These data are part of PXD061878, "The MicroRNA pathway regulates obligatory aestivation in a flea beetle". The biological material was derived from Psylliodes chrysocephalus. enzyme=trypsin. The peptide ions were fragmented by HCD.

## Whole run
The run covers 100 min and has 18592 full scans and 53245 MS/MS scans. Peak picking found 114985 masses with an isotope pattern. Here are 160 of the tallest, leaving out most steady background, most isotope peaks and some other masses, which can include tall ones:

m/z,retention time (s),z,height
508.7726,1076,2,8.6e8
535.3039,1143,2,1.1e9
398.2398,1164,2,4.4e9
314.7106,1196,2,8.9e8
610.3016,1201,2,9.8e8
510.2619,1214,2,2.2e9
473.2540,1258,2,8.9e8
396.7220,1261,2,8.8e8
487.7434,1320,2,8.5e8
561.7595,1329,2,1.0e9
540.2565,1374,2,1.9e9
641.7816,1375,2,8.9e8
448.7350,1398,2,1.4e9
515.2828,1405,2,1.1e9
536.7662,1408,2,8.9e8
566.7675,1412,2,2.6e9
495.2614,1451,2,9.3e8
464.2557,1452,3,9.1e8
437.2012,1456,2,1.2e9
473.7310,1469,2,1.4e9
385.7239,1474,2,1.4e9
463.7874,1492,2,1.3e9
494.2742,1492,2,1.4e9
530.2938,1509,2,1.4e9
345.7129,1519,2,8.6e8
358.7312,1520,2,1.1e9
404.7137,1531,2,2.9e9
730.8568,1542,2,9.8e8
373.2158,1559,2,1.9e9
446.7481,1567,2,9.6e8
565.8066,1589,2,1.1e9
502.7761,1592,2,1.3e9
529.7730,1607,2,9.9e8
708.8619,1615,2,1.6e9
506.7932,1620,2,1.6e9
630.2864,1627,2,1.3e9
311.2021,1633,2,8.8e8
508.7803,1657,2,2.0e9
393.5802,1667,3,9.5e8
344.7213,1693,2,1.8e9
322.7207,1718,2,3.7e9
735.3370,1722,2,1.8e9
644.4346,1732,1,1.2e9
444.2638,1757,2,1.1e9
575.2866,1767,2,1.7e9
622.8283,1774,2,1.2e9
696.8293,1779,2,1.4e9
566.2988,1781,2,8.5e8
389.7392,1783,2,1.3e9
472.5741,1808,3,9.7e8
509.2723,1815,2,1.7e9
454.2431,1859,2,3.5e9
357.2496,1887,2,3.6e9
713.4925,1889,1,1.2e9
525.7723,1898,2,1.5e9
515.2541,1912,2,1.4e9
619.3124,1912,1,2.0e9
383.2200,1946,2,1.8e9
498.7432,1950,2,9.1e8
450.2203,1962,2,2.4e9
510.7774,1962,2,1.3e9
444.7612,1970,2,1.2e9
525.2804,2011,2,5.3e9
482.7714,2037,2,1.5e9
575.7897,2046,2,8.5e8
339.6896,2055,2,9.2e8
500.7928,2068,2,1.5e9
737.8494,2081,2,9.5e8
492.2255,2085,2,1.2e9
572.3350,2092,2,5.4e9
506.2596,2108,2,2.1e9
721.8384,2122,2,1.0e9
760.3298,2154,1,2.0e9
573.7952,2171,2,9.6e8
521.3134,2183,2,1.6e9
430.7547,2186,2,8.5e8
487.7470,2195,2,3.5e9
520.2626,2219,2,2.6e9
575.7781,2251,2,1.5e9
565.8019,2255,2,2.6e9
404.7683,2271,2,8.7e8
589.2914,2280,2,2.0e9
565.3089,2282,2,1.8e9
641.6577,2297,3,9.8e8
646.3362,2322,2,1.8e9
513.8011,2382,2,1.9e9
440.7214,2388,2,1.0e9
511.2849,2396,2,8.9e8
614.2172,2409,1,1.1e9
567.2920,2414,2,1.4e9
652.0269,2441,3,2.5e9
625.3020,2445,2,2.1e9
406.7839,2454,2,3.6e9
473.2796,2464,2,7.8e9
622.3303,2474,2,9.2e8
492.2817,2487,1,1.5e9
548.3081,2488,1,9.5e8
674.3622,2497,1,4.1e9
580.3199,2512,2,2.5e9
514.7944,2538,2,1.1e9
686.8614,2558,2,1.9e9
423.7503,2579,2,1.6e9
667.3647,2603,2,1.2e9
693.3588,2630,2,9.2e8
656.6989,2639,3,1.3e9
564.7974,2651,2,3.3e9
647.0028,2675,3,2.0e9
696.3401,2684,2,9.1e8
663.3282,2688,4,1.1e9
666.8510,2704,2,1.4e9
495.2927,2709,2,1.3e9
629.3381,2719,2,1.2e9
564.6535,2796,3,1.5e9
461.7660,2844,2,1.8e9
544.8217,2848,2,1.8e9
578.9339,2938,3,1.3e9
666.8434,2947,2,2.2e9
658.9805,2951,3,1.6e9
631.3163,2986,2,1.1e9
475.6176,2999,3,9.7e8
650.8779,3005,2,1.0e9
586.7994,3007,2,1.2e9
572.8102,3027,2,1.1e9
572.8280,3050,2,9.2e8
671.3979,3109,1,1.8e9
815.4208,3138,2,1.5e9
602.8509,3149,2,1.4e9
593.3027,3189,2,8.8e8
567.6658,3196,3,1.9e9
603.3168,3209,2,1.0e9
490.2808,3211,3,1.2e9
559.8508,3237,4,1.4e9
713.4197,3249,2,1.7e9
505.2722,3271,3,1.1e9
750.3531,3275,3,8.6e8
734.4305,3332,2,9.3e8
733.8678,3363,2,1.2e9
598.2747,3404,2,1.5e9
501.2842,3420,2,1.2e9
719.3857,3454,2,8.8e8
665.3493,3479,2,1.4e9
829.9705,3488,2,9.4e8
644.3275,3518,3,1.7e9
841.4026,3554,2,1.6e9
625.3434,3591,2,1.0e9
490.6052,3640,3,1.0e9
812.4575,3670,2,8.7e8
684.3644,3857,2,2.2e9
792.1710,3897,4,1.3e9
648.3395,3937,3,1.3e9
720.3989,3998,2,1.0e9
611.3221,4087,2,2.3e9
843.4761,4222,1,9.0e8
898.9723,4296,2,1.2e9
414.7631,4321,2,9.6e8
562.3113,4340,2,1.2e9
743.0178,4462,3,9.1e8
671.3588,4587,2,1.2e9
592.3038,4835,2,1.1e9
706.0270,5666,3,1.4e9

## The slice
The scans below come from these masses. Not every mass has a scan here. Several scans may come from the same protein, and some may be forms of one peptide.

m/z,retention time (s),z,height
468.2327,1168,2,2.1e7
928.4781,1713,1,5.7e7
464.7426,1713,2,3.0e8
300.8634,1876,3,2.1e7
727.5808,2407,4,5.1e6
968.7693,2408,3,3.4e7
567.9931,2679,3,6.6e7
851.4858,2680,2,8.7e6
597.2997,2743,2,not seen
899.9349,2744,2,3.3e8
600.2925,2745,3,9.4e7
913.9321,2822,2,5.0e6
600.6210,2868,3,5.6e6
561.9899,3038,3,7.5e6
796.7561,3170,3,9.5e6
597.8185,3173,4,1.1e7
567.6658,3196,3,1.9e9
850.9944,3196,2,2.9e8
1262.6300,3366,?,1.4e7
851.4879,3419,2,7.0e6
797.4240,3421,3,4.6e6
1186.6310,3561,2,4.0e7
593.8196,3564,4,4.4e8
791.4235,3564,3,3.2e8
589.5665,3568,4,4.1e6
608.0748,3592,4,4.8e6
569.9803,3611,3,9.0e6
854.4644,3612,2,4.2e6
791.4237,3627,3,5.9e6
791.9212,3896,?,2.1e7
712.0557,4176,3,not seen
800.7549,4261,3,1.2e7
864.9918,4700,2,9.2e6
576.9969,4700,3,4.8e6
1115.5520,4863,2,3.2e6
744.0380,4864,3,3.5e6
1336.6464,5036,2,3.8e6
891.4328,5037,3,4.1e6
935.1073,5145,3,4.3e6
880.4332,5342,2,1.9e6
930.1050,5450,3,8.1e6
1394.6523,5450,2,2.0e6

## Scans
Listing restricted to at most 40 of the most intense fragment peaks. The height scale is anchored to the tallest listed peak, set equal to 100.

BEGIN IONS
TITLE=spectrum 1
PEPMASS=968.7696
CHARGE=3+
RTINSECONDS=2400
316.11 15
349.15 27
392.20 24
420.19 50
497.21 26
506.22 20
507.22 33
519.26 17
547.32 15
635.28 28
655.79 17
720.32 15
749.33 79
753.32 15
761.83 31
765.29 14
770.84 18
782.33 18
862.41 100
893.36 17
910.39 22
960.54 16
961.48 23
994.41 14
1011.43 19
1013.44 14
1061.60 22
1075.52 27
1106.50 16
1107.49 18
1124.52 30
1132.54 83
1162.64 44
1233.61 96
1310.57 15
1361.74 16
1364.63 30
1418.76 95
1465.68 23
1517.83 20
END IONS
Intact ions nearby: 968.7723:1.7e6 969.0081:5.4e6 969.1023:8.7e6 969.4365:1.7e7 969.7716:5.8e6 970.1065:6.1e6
Peptide: QQHQMEQTLGEETMTGNVLNQDNMK
Posterior probability: 99%
Ions assigned:
316.11: int GEE
392.20: y3
497.21: b8-H2O^2
506.22: b8^2
507.22: y4
635.28: y5
655.79: b11^2
720.32: b12^2
749.33: y6
761.83: b13-H2O^2
765.29: b6-NH3
770.84: b13^2
782.33: b6
862.41: y7
893.36: b7-NH3
910.39: b7
961.48: y8
994.41: b8-NH3
1011.43: b8
1013.44: b18-NH3^2
1075.52: y9
1106.50: b9-H2O
1107.49: b9-NH3
1124.52: b9
1132.54: y10
1364.63: y12
1465.68: y13

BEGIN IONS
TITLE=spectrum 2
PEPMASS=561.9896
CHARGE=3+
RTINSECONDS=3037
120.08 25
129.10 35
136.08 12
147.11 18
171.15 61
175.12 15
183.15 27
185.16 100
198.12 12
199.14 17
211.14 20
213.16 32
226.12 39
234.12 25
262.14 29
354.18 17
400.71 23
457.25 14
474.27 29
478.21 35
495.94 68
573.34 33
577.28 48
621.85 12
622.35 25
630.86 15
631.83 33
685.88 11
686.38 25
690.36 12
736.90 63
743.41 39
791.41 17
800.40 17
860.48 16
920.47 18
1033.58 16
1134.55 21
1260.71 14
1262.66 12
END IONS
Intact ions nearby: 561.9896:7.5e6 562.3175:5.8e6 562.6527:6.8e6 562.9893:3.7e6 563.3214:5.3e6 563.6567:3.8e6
Peptide: VVPQQVLN(-17.03)HLVGLER
Posterior probability: 35%
Ions assigned:
171.15: a2
175.12: y1
199.14: b2
354.18: int PQQ
474.27: y4
495.94: y13^3
573.34: y5
621.85: y11-H2O^2
622.35: y11-NH3^2
630.86: y11^2
685.88: y12-H2O^2
686.38: y12-NH3^2
743.41: y13^2
1033.58: y9
1260.71: y11

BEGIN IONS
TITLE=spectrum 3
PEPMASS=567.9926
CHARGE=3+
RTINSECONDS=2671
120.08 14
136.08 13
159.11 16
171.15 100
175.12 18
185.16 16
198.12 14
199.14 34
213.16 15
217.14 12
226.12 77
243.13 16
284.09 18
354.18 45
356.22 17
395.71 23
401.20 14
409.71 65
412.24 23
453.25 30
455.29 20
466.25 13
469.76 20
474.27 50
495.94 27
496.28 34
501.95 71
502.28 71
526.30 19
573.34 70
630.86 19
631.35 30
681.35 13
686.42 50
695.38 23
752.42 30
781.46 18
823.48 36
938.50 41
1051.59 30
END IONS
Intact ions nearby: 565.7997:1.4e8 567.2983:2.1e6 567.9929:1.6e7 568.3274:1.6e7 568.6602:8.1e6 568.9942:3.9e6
Peptide: VVPQQVLN(+0.98)HLVGLER
Posterior probability: 99%
Ions assigned:
171.15: a2
175.12: y1
185.16: int VL-CO
198.12: int PQ-CO
199.14: b2
213.16: int VL
226.12: int PQ
243.13: int LE
354.18: int PQQ
412.24: y7^2
453.25: int VPQQ
469.76: y8^2
474.27: y4
501.95: y13^3
502.28: y13^3 iso1
526.30: y9^2
573.34: y5
630.86: y11-H2O^2
631.35: y11-NH3^2
681.35: int PQQVLN(+0.98)
686.42: y6
695.38: y12-NH3^2
752.42: y13^2
823.48: y7
938.50: y8
1051.59: y9

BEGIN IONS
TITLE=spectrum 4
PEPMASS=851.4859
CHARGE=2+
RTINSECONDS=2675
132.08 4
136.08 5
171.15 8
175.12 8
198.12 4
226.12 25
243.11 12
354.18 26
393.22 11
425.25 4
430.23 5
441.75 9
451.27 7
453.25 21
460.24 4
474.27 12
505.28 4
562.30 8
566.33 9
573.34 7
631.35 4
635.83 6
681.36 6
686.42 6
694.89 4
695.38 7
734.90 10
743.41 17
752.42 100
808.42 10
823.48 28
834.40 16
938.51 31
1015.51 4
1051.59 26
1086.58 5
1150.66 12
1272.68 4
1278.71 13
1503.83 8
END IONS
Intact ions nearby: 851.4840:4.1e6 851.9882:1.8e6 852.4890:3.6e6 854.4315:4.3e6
The same neutral mass as scan 3, at another charge and at about the same time. Recurring here: scan 3's y1, y4, y5, y6, y7, y8, y9 and y13^2.
Peptide: VVPQQVLN(+0.98)HLVGLER
Posterior probability: 99%
Ions assigned:
171.15: a2
175.12: y1
198.12: int PQ-CO
226.12: int PQ
354.18: int PQQ
453.25: int VPQQ
474.27: y4
566.33: int PQQVL
573.34: y5
631.35: y11-NH3^2
681.36: int PQQVLN(+0.98)
686.42: y6
694.89: y12-H2O^2
695.38: y12-NH3^2
743.41: y13-H2O^2
752.42: y13^2
823.48: y7
938.51: y8
1051.59: y9
1150.66: y10
1278.71: y11
1503.83: y13

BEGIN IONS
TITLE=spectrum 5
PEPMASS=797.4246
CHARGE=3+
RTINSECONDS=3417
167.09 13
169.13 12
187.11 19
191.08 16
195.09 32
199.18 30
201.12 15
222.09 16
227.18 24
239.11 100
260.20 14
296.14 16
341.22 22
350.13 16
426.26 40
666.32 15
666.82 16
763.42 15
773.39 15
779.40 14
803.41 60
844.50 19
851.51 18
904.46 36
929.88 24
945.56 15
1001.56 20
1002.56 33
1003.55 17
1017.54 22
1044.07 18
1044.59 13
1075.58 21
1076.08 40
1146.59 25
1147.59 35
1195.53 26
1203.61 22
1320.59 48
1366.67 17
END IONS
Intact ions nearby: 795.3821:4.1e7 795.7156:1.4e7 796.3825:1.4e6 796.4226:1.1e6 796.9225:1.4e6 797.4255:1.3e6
Peptide: THGAQGLWNVEHLTPVQM(+15.99)LLK with an M+2 precursor
Posterior probability: 70%
Alternatives: THGAQ(+0.98)GLWNVEHLTPVQM(+15.99)LLK with an M+1 precursor (10%)
The extra dalton could be deamidation or an isotope peak.
Ions assigned for the first candidate:
239.11: b2
260.20: y2
296.14: b3
844.50: y7
1075.58: y19^2
1076.08: y19^2 iso1

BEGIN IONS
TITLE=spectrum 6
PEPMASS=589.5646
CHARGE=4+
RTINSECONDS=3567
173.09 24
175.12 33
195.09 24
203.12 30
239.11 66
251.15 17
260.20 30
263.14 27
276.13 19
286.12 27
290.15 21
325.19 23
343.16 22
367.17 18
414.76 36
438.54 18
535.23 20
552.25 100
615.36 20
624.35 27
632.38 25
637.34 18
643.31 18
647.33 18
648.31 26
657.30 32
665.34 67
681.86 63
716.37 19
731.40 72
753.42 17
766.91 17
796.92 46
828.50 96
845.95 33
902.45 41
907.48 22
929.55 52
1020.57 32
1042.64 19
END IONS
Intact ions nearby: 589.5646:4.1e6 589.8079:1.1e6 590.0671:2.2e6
Peptide: THGAQGLWN(-17.03)VEHLTPVQMLLK
Posterior probability: 35%
Ions assigned:
195.09: int HG
239.11: b2
251.15: int HL
260.20: y2
325.19: int PVQ
367.17: b4
414.76: y7^2
438.54: b12^3
535.23: b6-NH3
552.25: b6
615.36: y5-NH3
632.38: y5
637.34: a7
647.33: b7-H2O
648.31: b7-NH3
657.30: b12^2
665.34: b7
828.50: y7
845.95: y14^2
929.55: y8
1042.64: y9

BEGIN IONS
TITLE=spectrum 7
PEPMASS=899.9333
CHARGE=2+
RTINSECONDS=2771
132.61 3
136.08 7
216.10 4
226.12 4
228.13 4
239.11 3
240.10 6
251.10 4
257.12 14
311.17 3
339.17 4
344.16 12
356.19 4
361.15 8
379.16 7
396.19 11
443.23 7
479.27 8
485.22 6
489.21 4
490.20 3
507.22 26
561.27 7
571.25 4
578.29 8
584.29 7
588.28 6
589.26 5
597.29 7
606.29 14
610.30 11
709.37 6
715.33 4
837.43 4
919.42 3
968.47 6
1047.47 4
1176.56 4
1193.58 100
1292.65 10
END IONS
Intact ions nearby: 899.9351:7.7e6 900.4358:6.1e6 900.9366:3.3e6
Peptide: YSQQVPQMQVMGFQK
Posterior probability: 99%
Ions assigned:
136.08: Imm-Y
216.10: int SQ
226.12: int PQ
228.13: int QV
251.10: b2
257.12: int QQ
344.16: int SQQ
356.19: int QQV
361.15: b3-H2O
379.16: b3
443.23: int SQQV
479.27: y4
485.22: int PQMQ
489.21: b4-H2O
490.20: b4-NH3
507.22: b4
578.29: a5
584.29: int PQMQV
588.28: b5-H2O
589.26: b5-NH3
597.29: y10^2
606.29: b5
610.30: y5
709.37: y6
715.33: int PQMQVM
837.43: y7
968.47: y8
1176.56: y10-NH3
1193.58: y10
1292.65: y11

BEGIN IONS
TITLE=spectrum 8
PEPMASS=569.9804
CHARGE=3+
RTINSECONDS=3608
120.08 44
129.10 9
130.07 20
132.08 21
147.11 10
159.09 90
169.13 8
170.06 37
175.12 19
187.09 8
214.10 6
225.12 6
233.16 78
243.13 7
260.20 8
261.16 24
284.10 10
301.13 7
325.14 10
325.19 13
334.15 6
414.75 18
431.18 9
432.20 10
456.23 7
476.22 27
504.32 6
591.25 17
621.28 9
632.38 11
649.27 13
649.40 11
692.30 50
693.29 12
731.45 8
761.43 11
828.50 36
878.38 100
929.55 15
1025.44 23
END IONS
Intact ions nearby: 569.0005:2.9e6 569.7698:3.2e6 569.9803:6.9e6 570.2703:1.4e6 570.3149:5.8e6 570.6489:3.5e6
Peptide: WNVEHLTPVQMLLK
Posterior probability: 99%
Ions assigned:
129.10: y1-H2O
147.11: y1
159.09: Imm-W
260.20: y2
284.10: b2-NH3
301.13: b2
325.14: b5-NH3^2
325.19: int PVQ
414.75: y7^2
432.20: b7-NH3^2
456.23: int PVQM
504.32: y4
632.38: y5
649.27: b5-NH3
731.45: y6
761.43: y13^2
828.50: y7
929.55: y8

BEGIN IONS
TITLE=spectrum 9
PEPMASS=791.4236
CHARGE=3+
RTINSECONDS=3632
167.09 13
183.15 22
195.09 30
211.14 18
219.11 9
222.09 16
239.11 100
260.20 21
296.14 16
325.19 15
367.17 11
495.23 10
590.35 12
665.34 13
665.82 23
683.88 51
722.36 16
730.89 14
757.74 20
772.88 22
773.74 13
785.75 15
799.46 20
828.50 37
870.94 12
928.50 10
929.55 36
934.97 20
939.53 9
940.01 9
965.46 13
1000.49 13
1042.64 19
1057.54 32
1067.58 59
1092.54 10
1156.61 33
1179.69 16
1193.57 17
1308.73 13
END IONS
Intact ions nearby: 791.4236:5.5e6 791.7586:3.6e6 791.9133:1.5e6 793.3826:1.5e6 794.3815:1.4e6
Against scan 8, this peptide measures about 664.33 Da heavier. Shared peaks include that scan's y2, y7 and y8. Moved by the same mass: that scan's b2 to 965.46 (b9 here).
Peptide: THGAQGLWNVEHLTPVQMLLK
Posterior probability: 99%
Ions assigned:
167.09: int HG-CO
195.09: int HG
239.11: b2
260.20: y2
296.14: b3
325.19: int PVQ
367.17: b4
495.23: b5
590.35: y10^2
665.34: b7
665.82: b12^2
722.36: b13^2
757.74: y20^3
772.88: b14^2
785.75: prec-NH3^3
828.50: y7
870.94: b16^2
929.55: y8
934.97: b17^2
939.53: y16^2
965.46: b9
1000.49: b18^2
1042.64: y9
1067.58: y19^2
1179.69: y10
1193.57: b11
1308.73: y11

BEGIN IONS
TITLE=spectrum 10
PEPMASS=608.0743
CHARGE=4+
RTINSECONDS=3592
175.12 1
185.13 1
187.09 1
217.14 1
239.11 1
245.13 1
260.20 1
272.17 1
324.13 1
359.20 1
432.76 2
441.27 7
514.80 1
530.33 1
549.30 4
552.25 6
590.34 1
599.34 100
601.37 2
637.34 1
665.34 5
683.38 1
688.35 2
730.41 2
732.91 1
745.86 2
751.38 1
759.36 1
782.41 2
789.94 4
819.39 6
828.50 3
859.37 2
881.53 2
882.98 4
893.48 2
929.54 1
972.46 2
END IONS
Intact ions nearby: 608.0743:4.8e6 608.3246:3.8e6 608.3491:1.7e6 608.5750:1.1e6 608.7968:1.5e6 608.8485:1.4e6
Peptide: THGAQGLWNVEH(+57.02)LTPVQMLLK
Posterior probability: 25%
Alternatives: THGAQGLWNVE(+57.02)HLTPVQMLLK (10%)
Same sequence; the site is what is uncertain.
Ions assigned for the first candidate:
239.11: b2
260.20: y2
552.25: b6
637.34: a7
665.34: b7
683.38: y11^2
732.91: y12^2
789.94: y13^2
828.50: y7
882.98: y14^2
929.54: y8

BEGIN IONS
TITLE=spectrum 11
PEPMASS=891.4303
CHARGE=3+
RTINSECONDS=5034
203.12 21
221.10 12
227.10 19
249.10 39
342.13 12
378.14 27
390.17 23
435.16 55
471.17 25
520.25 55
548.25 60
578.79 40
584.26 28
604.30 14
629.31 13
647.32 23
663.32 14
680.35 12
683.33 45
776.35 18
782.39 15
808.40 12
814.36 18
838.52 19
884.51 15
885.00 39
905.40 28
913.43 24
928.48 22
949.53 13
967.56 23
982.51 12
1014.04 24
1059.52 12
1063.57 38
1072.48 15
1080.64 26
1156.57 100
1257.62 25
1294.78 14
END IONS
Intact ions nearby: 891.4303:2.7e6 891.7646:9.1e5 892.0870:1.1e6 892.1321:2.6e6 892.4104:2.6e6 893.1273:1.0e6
Peptide: VMPDEEIVPEYLTPMTFQEYLK
Posterior probability: 90%
Ions assigned:
203.12: a2
342.13: int PDE
390.17: int PEY
471.17: int PDEE
578.79: y9^2
604.30: int PEYLT
629.31: y10^2
680.35: y5
683.33: int PDEEIV
814.36: b7
913.43: b8
928.48: y7
1059.52: y8
1156.57: y9
1257.62: y10

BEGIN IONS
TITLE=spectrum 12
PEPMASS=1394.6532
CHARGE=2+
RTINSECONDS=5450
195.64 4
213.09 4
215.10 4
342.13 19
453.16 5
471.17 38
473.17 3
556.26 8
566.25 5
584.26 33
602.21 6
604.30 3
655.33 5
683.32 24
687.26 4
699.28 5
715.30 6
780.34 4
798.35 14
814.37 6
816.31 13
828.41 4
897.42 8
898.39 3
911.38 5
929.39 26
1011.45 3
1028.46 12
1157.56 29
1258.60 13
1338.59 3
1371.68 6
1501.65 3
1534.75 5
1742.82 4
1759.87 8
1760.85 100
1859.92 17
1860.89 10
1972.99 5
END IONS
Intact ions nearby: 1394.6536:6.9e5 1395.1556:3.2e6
Peptide: DVMPDEEIVPEYLTPMTFQ(+0.98)EYLK
Posterior probability: 85%
Ions assigned:
213.09: int PD
215.10: b2
342.13: int PDE
471.17: int PDEE
473.17: int MPDE
584.26: int PDEEI
683.32: int PDEEIV
687.26: b6
816.31: b7
828.41: y6
911.38: b8-H2O
929.39: b8
1028.46: b9
1157.56: y9
1258.60: y10
1371.68: y11
1534.75: y12
1742.82: y14-H2O
1760.85: y14
1859.92: y15
1972.99: y16

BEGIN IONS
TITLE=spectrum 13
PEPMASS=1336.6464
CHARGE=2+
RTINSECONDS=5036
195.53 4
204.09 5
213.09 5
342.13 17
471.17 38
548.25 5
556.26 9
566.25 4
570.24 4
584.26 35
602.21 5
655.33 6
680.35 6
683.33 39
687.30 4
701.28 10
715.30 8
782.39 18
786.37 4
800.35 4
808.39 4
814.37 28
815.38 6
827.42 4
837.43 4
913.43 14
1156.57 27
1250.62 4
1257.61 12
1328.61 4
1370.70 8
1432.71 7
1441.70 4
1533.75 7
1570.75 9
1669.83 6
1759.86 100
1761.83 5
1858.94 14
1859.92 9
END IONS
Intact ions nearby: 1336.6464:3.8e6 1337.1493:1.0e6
The same neutral mass as scan 11, in a different charge state and at about the same time. The peaks in common include scan 11's b7, b8, y5, y9 and y10.
Peptide: VMPDEEIVPEYLTPMTFQEYLK
Posterior probability: 90%
Ions assigned:
213.09: int PD
342.13: int PDE
471.17: int PDEE
584.26: int PDEEI
680.35: y5
683.33: int PDEEIV
701.28: b6
786.37: a7
814.37: b7
827.42: y6
913.43: b8
1156.57: y9
1257.61: y10
1370.70: y11
1533.75: y12
1759.86: y14
1858.94: y15

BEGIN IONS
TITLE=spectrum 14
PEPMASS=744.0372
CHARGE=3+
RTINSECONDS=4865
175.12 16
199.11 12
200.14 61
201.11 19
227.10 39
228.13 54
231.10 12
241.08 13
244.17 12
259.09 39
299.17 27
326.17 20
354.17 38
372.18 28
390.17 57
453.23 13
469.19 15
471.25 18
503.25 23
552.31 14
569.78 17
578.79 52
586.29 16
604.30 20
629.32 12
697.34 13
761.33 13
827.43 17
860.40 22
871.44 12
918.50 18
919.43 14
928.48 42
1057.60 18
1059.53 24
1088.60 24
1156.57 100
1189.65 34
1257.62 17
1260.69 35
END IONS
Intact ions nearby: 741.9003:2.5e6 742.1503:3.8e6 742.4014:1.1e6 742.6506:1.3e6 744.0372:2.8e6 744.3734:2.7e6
Compared with scan 11, this peptide measures about 442.18 Da lighter. The peaks in common include that scan's y7, y8, y9, y9^2, y10 and y10^2. Moved by the same mass: that scan's b7 to 372.18 (b3 here), b8 to 471.25 (b4 here).
Peptide: EEIVPEYLTPMTFQEYLK
Posterior probability: 99%
Ions assigned:
199.11: int TP
227.10: int PE
231.10: a2
241.08: b2-H2O
259.09: b2
326.17: int VPE
354.17: b3-H2O
372.18: b3
390.17: int PEY
453.23: b4-H2O
471.25: b4
503.25: int PEYL
552.31: y4
569.78: y9-H2O^2
578.79: y9^2
604.30: int PEYLT
629.32: y10^2
697.34: b6
827.43: y6
860.40: b7
871.44: y14-H2O^2
928.48: y7
1059.53: y8
1156.57: y9
1257.62: y10

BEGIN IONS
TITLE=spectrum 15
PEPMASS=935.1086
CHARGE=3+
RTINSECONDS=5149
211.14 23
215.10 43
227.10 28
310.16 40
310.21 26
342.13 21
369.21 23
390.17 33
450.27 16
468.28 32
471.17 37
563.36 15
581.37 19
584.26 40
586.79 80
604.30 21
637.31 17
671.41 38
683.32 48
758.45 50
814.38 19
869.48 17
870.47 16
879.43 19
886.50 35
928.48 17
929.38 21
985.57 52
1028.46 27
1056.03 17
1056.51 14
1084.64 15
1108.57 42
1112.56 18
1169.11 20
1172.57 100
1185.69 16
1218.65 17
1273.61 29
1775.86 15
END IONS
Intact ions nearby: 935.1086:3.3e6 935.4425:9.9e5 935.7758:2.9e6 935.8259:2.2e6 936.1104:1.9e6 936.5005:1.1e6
Against scan 12, the neutral mass is about 15.01 Da heavier. Recurring here: that scan's b2, b8 and b9. Moved by the same mass: that scan's y9 to 1172.57, y10 to 1273.61, y14 to 1775.86.
Peptide: DVMPDEEIVPEYLTPM(+15.99)TFQEYLK
Posterior probability: 90%
Ions assigned:
215.10: b2
310.21: int IVP
342.13: int PDE
390.17: int PEY
471.17: int PDEE
584.26: int PDEEI
586.79: y9^2
604.30: int PEYLT
637.31: y10^2
683.32: int PDEEIV
879.43: y14-H2O^2
928.48: y7
929.38: b8
1028.46: b9
1108.57: y9-CH4SO
1172.57: y9
1273.61: y10
1775.86: y14

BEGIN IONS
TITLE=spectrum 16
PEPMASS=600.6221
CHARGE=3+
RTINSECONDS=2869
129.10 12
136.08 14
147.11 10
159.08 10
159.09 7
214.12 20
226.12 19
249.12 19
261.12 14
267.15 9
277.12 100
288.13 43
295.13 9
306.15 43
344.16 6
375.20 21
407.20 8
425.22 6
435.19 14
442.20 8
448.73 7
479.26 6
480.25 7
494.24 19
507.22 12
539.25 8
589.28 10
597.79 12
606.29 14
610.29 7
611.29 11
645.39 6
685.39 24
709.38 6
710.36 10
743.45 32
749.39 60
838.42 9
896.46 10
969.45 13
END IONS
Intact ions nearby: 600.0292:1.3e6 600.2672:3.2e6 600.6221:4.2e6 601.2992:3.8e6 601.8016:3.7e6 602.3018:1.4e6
Against scan 7, the neutral mass is about 0.99 Da heavier. The peaks in common include that scan's b4 and b5. Moved by the same mass: that scan's y4 to 480.25, y5 to 611.29, y6 to 710.36, y7 to 838.42, y8 to 969.45.
Peptide: YSQQVPQMQVMGFQ(+0.98)K
Posterior probability: 70%
Alternatives: YSQQVPQMQ(+0.98)VMGFQK (25%)
Same sequence; the site is what is uncertain.
Ions assigned for the first candidate:
129.10: y1-H2O
136.08: Imm-Y
147.11: y1
306.15: y5^2
344.16: int SQQ
480.25: y4
507.22: b4
597.79: y10^2
606.29: b5
611.29: y5
710.36: y6
838.42: y7
969.45: y8

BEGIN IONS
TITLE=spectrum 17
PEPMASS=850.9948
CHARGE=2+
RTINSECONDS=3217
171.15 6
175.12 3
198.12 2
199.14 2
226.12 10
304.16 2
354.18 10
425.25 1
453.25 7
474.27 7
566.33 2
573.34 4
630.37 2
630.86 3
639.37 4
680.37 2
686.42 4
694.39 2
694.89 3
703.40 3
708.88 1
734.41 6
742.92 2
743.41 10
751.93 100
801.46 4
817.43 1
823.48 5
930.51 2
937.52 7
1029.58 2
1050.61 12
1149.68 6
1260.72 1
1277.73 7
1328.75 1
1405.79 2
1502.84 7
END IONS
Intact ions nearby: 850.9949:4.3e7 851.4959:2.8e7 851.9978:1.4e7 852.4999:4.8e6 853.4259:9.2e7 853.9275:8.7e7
Compared with scan 3, this peptide measures about 0.98 Da lighter. The peaks in common include scan 3's b2, y1, y4, y5, y6 and y7. Shifted by that mass, divided by the ion's charge: scan 3's y8 to 937.52, y9 to 1050.61, y13^2 to 751.93.
Peptide: VVPQQVLNHLVGLER
Posterior probability: 99%
Ions assigned:
171.15: a2
175.12: y1
198.12: int PQ-CO
199.14: b2
226.12: int PQ
304.16: y2
354.18: int PQQ
453.25: int VPQQ
474.27: y4
566.33: y10-H2O^2
573.34: y5
630.37: y11-H2O^2
630.86: y11-NH3^2
639.37: y11^2
680.37: int PQQVLN
686.42: y6
694.39: y12-H2O^2
694.89: y12-NH3^2
703.40: y12^2
742.92: y13-H2O^2
743.41: y13-NH3^2
751.93: y13^2
801.46: y14^2
823.48: y7
937.52: y8
1050.61: y9
1149.68: y10
1277.73: y11
1405.79: y12
1502.84: y13

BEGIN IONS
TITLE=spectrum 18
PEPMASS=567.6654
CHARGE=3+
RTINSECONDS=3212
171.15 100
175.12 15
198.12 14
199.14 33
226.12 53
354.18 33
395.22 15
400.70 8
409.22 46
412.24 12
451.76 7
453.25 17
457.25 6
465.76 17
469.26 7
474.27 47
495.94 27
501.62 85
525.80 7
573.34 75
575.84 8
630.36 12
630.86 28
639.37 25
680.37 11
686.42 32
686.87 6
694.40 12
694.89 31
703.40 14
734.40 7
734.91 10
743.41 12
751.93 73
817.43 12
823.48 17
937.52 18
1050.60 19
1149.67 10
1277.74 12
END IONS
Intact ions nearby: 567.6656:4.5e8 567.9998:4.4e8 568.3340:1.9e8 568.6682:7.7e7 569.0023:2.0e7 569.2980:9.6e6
The same neutral mass as scan 17, in a different charge state and at about the same time. Shared peaks include that scan's y7, y8, y9, y10, y11, y11^2, y12^2 and y13^2.
Peptide: VVPQQVLNHLVGLER
Posterior probability: 99%
Ions assigned:
171.15: a2
175.12: y1
198.12: int PQ-CO
199.14: b2
226.12: int PQ
354.18: int PQQ
412.24: y7^2
453.25: int VPQQ
457.25: y4-NH3
469.26: y8^2
474.27: y4
501.62: y13^3
525.80: y9^2
573.34: y5
630.36: y11-H2O^2
630.86: y11-NH3^2
639.37: y11^2
680.37: int PQQVLN
686.42: y6
694.40: y12-H2O^2
694.89: y12-NH3^2
703.40: y12^2
743.41: y13-NH3^2
751.93: y13^2
823.48: y7
937.52: y8
1050.60: y9
1149.67: y10
1277.74: y11

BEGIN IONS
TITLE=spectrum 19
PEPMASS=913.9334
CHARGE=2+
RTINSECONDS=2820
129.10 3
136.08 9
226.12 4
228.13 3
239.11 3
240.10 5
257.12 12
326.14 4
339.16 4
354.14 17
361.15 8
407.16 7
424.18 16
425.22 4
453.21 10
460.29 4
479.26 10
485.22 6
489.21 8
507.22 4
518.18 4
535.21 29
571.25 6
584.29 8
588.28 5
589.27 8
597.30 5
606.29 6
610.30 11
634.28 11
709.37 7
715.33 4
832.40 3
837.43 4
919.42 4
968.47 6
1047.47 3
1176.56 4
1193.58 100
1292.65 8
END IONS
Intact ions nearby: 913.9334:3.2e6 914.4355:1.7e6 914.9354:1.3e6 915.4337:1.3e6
Relative to scan 7, this peptide measures about 28.00 Da heavier. Recurring here: scan 7's y4, y5, y6, y7, y8, y10, y10^2 and y11. Moved by the same mass: scan 7's b3 to 407.16, b4 to 535.21, b5 to 634.28.
Peptide: YS(+27.99)QQVPQMQVMGFQK
Posterior probability: 70%
Alternatives: (+27.99)-YSQQVPQMQVMGFQK (20%)
Same sequence; the site is what is uncertain.
Ions assigned for the first candidate:
129.10: y1-H2O
136.08: Imm-Y
226.12: int PQ
228.13: int QV
257.12: int QQ
407.16: b3
479.26: y4
485.22: int PQMQ
507.22: a4
518.18: b4-NH3
535.21: b4
584.29: int PQMQV
597.30: y10^2
606.29: a5
610.30: y5
634.28: b5
709.37: y6
715.33: int PQMQVM
832.40: y14^2
837.43: y7
968.47: y8
1176.56: y10-NH3
1193.58: y10
1292.65: y11

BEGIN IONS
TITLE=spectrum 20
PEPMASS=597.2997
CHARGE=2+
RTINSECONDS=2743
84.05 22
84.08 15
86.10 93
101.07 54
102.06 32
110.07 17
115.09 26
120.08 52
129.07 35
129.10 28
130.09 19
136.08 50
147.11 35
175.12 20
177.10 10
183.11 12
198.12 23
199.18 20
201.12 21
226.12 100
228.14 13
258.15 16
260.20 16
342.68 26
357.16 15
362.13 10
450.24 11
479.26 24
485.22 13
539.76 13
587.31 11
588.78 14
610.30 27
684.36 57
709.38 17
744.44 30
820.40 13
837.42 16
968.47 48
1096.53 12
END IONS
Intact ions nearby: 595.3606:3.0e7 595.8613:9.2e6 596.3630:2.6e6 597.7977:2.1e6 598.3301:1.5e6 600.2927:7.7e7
Compared with scan 7, the neutral mass is about 605.27 Da lighter. Shared peaks include that scan's y4, y5, y6, y7 and y8.
Peptide: PQMQVMGFQK
Posterior probability: 90%
Ions assigned:
84.05: Imm-Q-NH3
84.08: Imm-K-NH3
101.07: Imm-Q
120.08: Imm-F
129.10: y1-H2O
130.09: y1-NH3
147.11: y1
198.12: a2
226.12: b2
228.14: int QV
258.15: y2-NH3
357.16: b3
479.26: y4
485.22: b4
588.78: prec-NH3^2
610.30: y5
709.38: y6
820.40: y7-NH3
837.42: y7
968.47: y8
1096.53: y9

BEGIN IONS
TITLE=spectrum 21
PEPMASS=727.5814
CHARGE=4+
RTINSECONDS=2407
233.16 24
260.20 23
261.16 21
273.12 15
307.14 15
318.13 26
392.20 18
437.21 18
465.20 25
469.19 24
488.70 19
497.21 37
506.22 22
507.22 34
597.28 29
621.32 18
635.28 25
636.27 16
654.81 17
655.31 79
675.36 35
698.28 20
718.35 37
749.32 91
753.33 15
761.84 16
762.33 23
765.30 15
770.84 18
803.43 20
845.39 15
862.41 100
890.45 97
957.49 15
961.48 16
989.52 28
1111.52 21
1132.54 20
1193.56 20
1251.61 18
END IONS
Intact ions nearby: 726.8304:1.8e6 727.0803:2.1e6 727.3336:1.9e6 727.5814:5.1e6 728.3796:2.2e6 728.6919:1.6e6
Peptide: QQHQMEQTLGEETMTGNVLNQDNMK with an M+3 precursor
Posterior probability: 90%
Ions assigned:
273.12: int TGN
392.20: y3
497.21: b8-H2O^2
506.22: b8^2
507.22: y4
635.28: y5
749.32: y6
761.84: b13-H2O^2
762.33: b13-NH3^2
765.30: b6-NH3
770.84: b13^2
845.39: y7-NH3
862.41: y7
961.48: y8
1132.54: y10

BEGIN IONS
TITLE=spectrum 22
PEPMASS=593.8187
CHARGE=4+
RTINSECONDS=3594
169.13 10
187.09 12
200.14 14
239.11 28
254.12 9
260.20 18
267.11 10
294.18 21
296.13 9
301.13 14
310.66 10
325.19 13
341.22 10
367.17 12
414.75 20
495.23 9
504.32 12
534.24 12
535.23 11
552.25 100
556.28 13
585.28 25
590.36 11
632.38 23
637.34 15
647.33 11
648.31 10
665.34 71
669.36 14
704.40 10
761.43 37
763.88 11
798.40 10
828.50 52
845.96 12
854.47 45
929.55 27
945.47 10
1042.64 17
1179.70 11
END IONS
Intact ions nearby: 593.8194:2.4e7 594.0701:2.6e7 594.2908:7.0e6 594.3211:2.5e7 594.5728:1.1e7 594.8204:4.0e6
Same neutral mass as scan 9, at another charge. Recurring here: that scan's b4, b5, b7, y2, y7, y8, y9 and y10.
Peptide: THGAQGLWNVEHLTPVQMLLK
Posterior probability: 99%
Ions assigned:
239.11: b2
260.20: y2
267.11: int EH
296.13: b3
301.13: int WN
325.19: int PVQ
367.17: b4
414.75: y7^2
495.23: b5
504.32: y4
534.24: b6-H2O
535.23: b6-NH3
552.25: b6
632.38: y5
637.34: a7
647.33: b7-H2O
648.31: b7-NH3
665.34: b7
704.40: y12^2
761.43: y13^2
763.88: b14-H2O^2
828.50: y7
845.96: y14-NH3^2
854.47: y14^2
929.55: y8
1042.64: y9
1179.70: y10

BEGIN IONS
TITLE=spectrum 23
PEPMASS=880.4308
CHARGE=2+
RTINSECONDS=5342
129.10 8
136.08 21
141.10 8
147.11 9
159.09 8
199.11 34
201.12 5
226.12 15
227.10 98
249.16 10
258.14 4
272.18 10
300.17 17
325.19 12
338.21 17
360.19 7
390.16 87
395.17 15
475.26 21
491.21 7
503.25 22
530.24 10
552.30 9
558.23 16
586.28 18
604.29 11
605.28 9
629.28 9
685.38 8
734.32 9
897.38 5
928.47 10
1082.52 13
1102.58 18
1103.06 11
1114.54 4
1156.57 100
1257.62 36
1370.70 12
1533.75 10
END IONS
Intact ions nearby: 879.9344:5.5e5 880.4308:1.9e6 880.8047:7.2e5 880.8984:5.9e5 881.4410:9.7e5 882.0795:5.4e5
Against scan 14, this peptide measures about 470.24 Da lighter. The peaks in common include scan 14's y4, y7, y9 and y10. Moved by the same mass: scan 14's b6 to 227.10 (b2 here), b7 to 390.16 (b3 here).
Peptide: PEYLTPMTFQEYLK
Posterior probability: 99%
Ions assigned:
129.10: y1-H2O
136.08: Imm-Y
147.11: y1
199.11: a2
227.10: b2
390.16: b3
475.26: a4
503.25: b4
552.30: y4
586.28: b5-H2O
604.29: b5
734.32: int PMTFQE
928.47: y7
1156.57: y9
1257.62: y10
1370.70: y11
1533.75: y12

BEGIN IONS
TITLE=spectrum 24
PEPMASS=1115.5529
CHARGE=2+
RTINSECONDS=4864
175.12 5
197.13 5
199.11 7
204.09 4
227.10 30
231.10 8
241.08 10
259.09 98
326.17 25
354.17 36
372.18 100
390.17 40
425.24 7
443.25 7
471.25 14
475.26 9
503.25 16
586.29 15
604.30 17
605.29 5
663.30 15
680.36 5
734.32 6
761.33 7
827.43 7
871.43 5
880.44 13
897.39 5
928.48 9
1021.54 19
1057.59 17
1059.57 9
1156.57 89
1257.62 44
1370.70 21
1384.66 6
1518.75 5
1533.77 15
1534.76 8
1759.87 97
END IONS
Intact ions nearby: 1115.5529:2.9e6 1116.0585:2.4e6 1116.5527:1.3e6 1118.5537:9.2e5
Same neutral mass as scan 14, in a different charge state and at about the same time. Shared peaks include scan 14's b2, b3, b4, y6, y7, y9 and y10.
Peptide: EEIVPEYLTPMTFQEYLK
Posterior probability: 99%
Ions assigned:
197.13: int VP
199.11: int TP
227.10: int PE
231.10: a2
241.08: b2-H2O
259.09: b2
326.17: int VPE
354.17: b3-H2O
372.18: b3
390.17: int PEY
443.25: a4
471.25: b4
475.26: int YLTP
503.25: int PEYL
604.30: int PEYLT
680.36: y5
734.32: int PMTFQE
827.43: y6
871.43: y14-H2O^2
880.44: y14^2
928.48: y7
1156.57: y9
1257.62: y10
1370.70: y11
1533.77: y12
1759.87: y14

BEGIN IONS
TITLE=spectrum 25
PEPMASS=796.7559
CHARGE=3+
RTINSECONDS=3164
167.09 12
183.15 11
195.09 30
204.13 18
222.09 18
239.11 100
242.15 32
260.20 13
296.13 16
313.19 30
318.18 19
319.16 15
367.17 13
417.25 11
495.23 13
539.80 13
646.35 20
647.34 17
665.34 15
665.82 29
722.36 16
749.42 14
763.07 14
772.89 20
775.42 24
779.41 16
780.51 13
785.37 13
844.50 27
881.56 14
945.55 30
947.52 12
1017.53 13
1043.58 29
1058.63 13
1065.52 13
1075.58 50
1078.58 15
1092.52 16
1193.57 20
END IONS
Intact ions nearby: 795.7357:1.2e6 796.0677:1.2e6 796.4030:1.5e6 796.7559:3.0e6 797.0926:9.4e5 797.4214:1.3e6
Against scan 9, the neutral mass is about 16.00 Da heavier. Recurring here: that scan's b4, b5, b7, b11, b12^2, b13^2, b14^2 and y2. Moved by the same mass, divided by the ion's charge: scan 9's y7 to 844.50, y8 to 945.55, y9 to 1058.63, y16^2 to 947.52, y19^2 to 1075.58.
Peptide: THGAQGLWNVEHLTPVQM(+15.99)LLK
Posterior probability: 99%
Ions assigned:
167.09: int HG-CO
195.09: int HG
239.11: b2
260.20: y2
296.13: b3
367.17: b4
495.23: b5
665.34: b7
665.82: b12^2
722.36: b13^2
763.07: y20^3
772.89: b14^2
775.42: prec-CH4SO^3
844.50: y7
945.55: y8
947.52: y16^2
1043.58: y19-CH4SO^2
1058.63: y9
1075.58: y19^2
1193.57: b11

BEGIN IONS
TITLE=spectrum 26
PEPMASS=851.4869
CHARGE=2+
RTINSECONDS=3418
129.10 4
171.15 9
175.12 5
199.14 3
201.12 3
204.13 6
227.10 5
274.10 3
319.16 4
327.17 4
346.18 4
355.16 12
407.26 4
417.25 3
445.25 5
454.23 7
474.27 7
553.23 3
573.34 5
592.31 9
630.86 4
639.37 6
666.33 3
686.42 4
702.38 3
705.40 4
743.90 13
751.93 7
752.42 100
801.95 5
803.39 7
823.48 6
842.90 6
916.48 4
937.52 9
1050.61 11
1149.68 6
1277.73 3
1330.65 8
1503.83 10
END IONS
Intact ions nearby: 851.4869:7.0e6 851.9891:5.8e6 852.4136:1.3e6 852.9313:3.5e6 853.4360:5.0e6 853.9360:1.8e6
The same precursor as scan 4, but 12 min later. A modification may sit on another residue here, which would move the fragments between the two sites. Shared peaks include scan 4's y1, y4, y5, y6, y7, y13 and y13^2.
Peptide: VVPQ(+0.98)QVLNHLVGLER
Posterior probability: 98%
Ions assigned:
171.15: a2
175.12: y1
199.14: b2
227.10: int PQ(+0.98)
355.16: int PQ(+0.98)Q
417.25: y3
454.23: int VPQ(+0.98)Q
474.27: y4
573.34: y5
630.86: y11-NH3^2
639.37: y11^2
686.42: y6
743.90: y13-NH3^2
752.42: y13^2
801.95: y14^2
823.48: y7
937.52: y8
1050.61: y9
1149.68: y10
1277.73: y11
1503.83: y13

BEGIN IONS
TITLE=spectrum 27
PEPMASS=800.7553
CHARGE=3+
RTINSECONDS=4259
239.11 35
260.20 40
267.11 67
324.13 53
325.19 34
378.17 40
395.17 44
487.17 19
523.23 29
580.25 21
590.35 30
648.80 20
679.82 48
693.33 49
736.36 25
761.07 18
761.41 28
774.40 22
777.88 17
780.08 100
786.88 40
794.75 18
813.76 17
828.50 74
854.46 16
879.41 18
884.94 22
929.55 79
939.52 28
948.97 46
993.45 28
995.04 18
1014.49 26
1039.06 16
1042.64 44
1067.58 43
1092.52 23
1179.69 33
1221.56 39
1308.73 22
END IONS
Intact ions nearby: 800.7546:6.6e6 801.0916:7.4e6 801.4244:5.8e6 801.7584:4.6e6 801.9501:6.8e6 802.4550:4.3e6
Compared with scan 9, this peptide measures about 28.00 Da heavier. Recurring here: that scan's y7, y8, y9, y10, y10^2, y11, y16^2 and y19^2. Moved by the same mass: that scan's b2 to 267.11, b3 to 324.13, b4 to 395.17, b5 to 523.23, b7 to 693.33.
Peptide: T(+27.99)HGAQGLWNVEHLTPVQMLLK
Posterior probability: 70%
Alternatives: (+27.99)-THGAQGLWNVEHLTPVQMLLK (15%)
Same sequence; the site is what is uncertain.
Ions assigned for the first candidate:
239.11: a2
260.20: y2
267.11: b2
324.13: b3
325.19: int PVQ
395.17: b4
523.23: b5
580.25: b6
590.35: y10^2
679.82: b12^2
693.33: b7
736.36: b13^2
777.88: b14-H2O^2
786.88: b14^2
794.75: prec-H2O^3
828.50: y7
854.46: y14^2
879.41: b8
884.94: b16^2
929.55: y8
939.52: y16^2
948.97: b17^2
993.45: b9
995.04: y17-NH3^2
1014.49: b18^2
1039.06: y18^2
1042.64: y9
1067.58: y19^2
1092.52: b10
1179.69: y10
1221.56: b11
1308.73: y11

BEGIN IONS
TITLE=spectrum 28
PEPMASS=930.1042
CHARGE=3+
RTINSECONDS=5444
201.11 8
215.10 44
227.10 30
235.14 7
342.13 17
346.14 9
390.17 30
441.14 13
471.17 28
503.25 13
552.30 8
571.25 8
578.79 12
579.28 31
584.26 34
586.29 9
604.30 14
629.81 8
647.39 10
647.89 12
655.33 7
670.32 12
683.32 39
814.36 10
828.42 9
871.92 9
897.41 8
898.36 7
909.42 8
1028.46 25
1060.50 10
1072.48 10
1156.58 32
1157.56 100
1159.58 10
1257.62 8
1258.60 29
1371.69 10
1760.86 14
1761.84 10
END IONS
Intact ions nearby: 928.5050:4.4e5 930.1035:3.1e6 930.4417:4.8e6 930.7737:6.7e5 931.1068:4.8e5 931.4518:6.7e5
The same neutral mass as scan 12, at another charge and at about the same time. Shared peaks include scan 12's b2, b9, y6, y9, y10, y11 and y14.
Peptide: DVMPDEEIVPEYLTPMTFQ(+0.98)EYLK
Posterior probability: 90%
Ions assigned:
215.10: b2
227.10: int PE
342.13: int PDE
346.14: b3
390.17: int PEY
471.17: int PDEE
503.25: int PEYL
552.30: y4
579.28: y9^2
584.26: int PDEEI
604.30: int PEYLT
629.81: y10^2
683.32: int PDEEIV
828.42: y6
871.92: y14-H2O^2
1028.46: b9
1060.50: y8
1157.56: y9
1258.60: y10
1371.69: y11
1760.86: y14

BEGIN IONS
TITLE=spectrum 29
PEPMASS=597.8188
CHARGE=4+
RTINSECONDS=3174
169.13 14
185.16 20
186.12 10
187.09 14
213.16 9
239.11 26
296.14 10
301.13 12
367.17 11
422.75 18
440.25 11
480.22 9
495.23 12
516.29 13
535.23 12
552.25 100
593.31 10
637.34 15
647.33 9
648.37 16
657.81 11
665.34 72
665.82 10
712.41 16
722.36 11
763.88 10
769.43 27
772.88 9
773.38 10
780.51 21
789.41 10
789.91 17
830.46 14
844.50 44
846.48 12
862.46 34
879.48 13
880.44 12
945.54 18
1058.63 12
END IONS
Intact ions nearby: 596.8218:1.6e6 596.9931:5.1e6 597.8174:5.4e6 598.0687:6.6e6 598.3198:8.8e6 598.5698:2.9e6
The same neutral mass as scan 25, in a different charge state and at about the same time. Shared peaks include that scan's b5, b7, b12^2, b13^2, b14^2, y7, y8 and y9.
Peptide: THGAQGLWNVEHLTPVQM(+15.99)LLK
Posterior probability: 99%
Ions assigned:
239.11: b2
296.14: b3
301.13: int WN
367.17: b4
422.75: y7^2
480.22: int NVEH
495.23: b5
535.23: b6-NH3
552.25: b6
637.34: a7
647.33: b7-H2O
665.34: b7
665.82: b12^2
722.36: b13^2
763.88: b14-H2O^2
769.43: y13^2
772.88: b14^2
773.38: b14^2 iso1
830.46: y14-CH4SO^2
844.50: y7
862.46: y14^2
945.54: y8
1058.63: y9

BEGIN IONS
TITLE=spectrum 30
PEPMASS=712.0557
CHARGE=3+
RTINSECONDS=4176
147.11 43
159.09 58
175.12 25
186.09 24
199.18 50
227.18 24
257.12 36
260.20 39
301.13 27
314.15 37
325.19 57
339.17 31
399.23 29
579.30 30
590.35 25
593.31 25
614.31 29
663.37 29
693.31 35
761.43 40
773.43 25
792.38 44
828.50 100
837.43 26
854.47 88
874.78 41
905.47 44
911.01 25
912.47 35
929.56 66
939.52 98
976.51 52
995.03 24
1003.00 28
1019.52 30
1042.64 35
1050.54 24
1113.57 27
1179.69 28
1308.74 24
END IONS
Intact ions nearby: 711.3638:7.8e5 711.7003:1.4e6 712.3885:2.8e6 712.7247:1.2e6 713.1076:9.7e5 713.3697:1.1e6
Against scan 22, this peptide measures about 238.10 Da lighter. Shared peaks include that scan's y2, y7, y8, y9, y10, y13^2 and y14^2. Shifted by that mass: scan 22's b6 to 314.15 (b4 here).
Peptide: GAQGLWNVEHLTPVQMLLK
Posterior probability: 99%
Ions assigned:
147.11: y1
159.09: Imm-W
186.09: int QG
199.18: int LL-CO
227.18: int LL
257.12: b3
260.20: y2
301.13: int WN
314.15: b4
325.19: int PVQ
590.35: y10^2
761.43: y13^2
828.50: y7
854.47: y14^2
911.01: y15^2
929.56: y8
939.52: y16^2
995.03: y17-NH3^2
1042.64: y9
1179.69: y10
1308.74: y11

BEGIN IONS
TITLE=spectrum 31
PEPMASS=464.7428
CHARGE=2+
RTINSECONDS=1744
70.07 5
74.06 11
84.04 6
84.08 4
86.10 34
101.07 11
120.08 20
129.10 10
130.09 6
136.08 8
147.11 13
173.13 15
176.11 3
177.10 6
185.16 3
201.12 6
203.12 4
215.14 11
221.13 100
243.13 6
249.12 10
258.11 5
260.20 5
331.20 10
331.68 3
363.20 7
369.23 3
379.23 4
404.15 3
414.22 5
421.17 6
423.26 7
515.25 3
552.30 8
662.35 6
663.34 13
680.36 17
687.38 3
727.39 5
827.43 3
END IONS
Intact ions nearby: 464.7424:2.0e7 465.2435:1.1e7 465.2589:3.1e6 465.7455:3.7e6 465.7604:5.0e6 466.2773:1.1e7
Peptide: TFQEYLK
Posterior probability: 99%
Ions assigned:
74.06: a1
84.04: Imm-E-H2O
84.08: Imm-K-NH3
86.10: Imm-L/I
101.07: Imm-Q
120.08: Imm-F
129.10: y1-H2O
130.09: y1-NH3
136.08: Imm-Y
147.11: y1
221.13: a2
249.12: b2
258.11: int QE
260.20: y2
331.68: y5-H2O^2
414.22: y6^2
421.17: int QEY
423.26: y3
552.30: y4
662.35: y5-H2O
663.34: y5-NH3
680.36: y5
827.43: y6

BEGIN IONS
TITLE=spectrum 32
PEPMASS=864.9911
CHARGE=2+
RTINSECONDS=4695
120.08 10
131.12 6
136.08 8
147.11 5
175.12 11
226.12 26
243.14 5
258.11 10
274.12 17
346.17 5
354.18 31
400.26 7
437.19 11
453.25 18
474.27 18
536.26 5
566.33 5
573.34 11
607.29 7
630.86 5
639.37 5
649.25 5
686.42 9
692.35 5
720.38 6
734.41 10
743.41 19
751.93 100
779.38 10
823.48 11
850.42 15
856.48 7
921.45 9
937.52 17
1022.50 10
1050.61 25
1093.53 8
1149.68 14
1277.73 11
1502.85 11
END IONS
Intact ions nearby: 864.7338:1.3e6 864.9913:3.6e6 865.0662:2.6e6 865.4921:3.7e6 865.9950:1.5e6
Against scan 17, this peptide measures about 27.99 Da heavier. Recurring here: scan 17's y7, y8, y9, y10, y11, y11^2, y13 and y13^2.
Peptide: (+27.99)-VVPQQVLNHLVGLER
Posterior probability: 85%
Ions assigned:
175.12: y1
226.12: int PQ
354.18: int PQQ
453.25: int VPQQ
474.27: y4
566.33: int PQQVL
573.34: y5
630.86: y11-NH3^2
639.37: y11^2
686.42: y6
743.41: y13-NH3^2
751.93: y13^2
823.48: y7
856.48: prec-NH3^2
937.52: y8
1050.61: y9
1149.68: y10
1277.73: y11
1502.85: y13

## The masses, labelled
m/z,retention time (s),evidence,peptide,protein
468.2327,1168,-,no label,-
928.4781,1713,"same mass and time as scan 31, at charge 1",TFQEYLK,Uncharacterized protein (A0A9P0CJC7)
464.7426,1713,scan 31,TFQEYLK,Uncharacterized protein (A0A9P0CJC7)
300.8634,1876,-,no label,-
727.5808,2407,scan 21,QQHQMEQTLGEETMTGNVLNQDNMK with an M+3 precursor,Uncharacterized protein (A0A9P0CJC7)
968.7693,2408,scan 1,QQHQMEQTLGEETMTGNVLNQDNMK,Uncharacterized protein (A0A9P0CJC7)
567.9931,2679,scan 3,VVPQQVLN(+0.98)HLVGLER,Uncharacterized protein (A0A9P0CJC7)
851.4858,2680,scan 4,VVPQQVLN(+0.98)HLVGLER,Uncharacterized protein (A0A9P0CJC7)
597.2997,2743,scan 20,PQMQVMGFQK,Uncharacterized protein (A0A9P0CJC7)
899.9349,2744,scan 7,YSQQVPQMQVMGFQK,Uncharacterized protein (A0A9P0CJC7)
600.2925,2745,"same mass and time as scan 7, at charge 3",YSQQVPQMQVMGFQK,Uncharacterized protein (A0A9P0CJC7)
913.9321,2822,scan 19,YS(+27.99)QQVPQMQVMGFQK (site uncertain),Uncharacterized protein (A0A9P0CJC7)
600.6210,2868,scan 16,YSQQVPQMQVMGFQ(+0.98)K (site uncertain),Uncharacterized protein (A0A9P0CJC7)
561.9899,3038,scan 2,VVPQQVLN(-17.03)HLVGLER (only a guess),"Uncharacterized protein (A0A9P0CJC7), if the peptide is right"
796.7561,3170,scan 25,THGAQGLWNVEHLTPVQM(+15.99)LLK,Uncharacterized protein (A0A9P0CJC7)
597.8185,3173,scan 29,THGAQGLWNVEHLTPVQM(+15.99)LLK,Uncharacterized protein (A0A9P0CJC7)
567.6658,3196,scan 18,VVPQQVLNHLVGLER,Uncharacterized protein (A0A9P0CJC7)
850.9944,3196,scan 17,VVPQQVLNHLVGLER,Uncharacterized protein (A0A9P0CJC7)
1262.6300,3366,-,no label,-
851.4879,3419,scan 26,VVPQ(+0.98)QVLNHLVGLER,Uncharacterized protein (A0A9P0CJC7)
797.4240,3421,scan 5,THGAQGLWNVEHLTPVQM(+15.99)LLK with an M+2 precursor (uncertain),"Uncharacterized protein (A0A9P0CJC7), if the peptide is right"
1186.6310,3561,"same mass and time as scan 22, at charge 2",THGAQGLWNVEHLTPVQMLLK,Uncharacterized protein (A0A9P0CJC7)
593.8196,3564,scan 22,THGAQGLWNVEHLTPVQMLLK,Uncharacterized protein (A0A9P0CJC7)
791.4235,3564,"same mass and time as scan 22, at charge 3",THGAQGLWNVEHLTPVQMLLK,Uncharacterized protein (A0A9P0CJC7)
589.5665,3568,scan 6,THGAQGLWN(-17.03)VEHLTPVQMLLK (only a guess),"Uncharacterized protein (A0A9P0CJC7), if the peptide is right"
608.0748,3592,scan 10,THGAQGLWNVEH(+57.02)LTPVQMLLK (only a guess),"Uncharacterized protein (A0A9P0CJC7), if the peptide is right"
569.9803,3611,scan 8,WNVEHLTPVQMLLK,Uncharacterized protein (A0A9P0CJC7)
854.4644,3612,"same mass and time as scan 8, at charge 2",WNVEHLTPVQMLLK,Uncharacterized protein (A0A9P0CJC7)
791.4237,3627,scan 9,THGAQGLWNVEHLTPVQMLLK,Uncharacterized protein (A0A9P0CJC7)
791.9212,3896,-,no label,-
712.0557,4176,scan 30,GAQGLWNVEHLTPVQMLLK,Uncharacterized protein (A0A9P0CJC7)
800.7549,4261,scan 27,T(+27.99)HGAQGLWNVEHLTPVQMLLK (site uncertain),Uncharacterized protein (A0A9P0CJC7)
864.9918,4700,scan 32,(+27.99)-VVPQQVLNHLVGLER,Uncharacterized protein (A0A9P0CJC7)
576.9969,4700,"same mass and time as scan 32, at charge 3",(+27.99)-VVPQQVLNHLVGLER,Uncharacterized protein (A0A9P0CJC7)
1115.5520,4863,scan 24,EEIVPEYLTPMTFQEYLK,Uncharacterized protein (A0A9P0CJC7)
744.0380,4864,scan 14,EEIVPEYLTPMTFQEYLK,Uncharacterized protein (A0A9P0CJC7)
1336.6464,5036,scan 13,VMPDEEIVPEYLTPMTFQEYLK,Uncharacterized protein (A0A9P0CJC7)
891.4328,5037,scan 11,VMPDEEIVPEYLTPMTFQEYLK,Uncharacterized protein (A0A9P0CJC7)
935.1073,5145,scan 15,DVMPDEEIVPEYLTPM(+15.99)TFQEYLK,Uncharacterized protein (A0A9P0CJC7)
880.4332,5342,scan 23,PEYLTPMTFQEYLK,Uncharacterized protein (A0A9P0CJC7)
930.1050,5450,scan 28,DVMPDEEIVPEYLTPMTFQ(+0.98)EYLK,Uncharacterized protein (A0A9P0CJC7)
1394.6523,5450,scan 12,DVMPDEEIVPEYLTPMTFQ(+0.98)EYLK,Uncharacterized protein (A0A9P0CJC7)

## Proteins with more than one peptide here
- Scans 1, 3, 4, 7, 8, 9, 11, 12, 13, 14, 15, 16, 17, 18, 19, 20, 21, 22, 23, 24, 25, 26, 27, 28, 29, 30, 31 and 32: 12 peptides of Uncharacterized protein (PSYICH_LOCUS1754, A0A9P0CJC7). These scans cover residues 200-222, 225-245, 249-273, 279-293 and 423-437 of its 466 residues. Scans 2, 5, 6 and 10 may belong here too.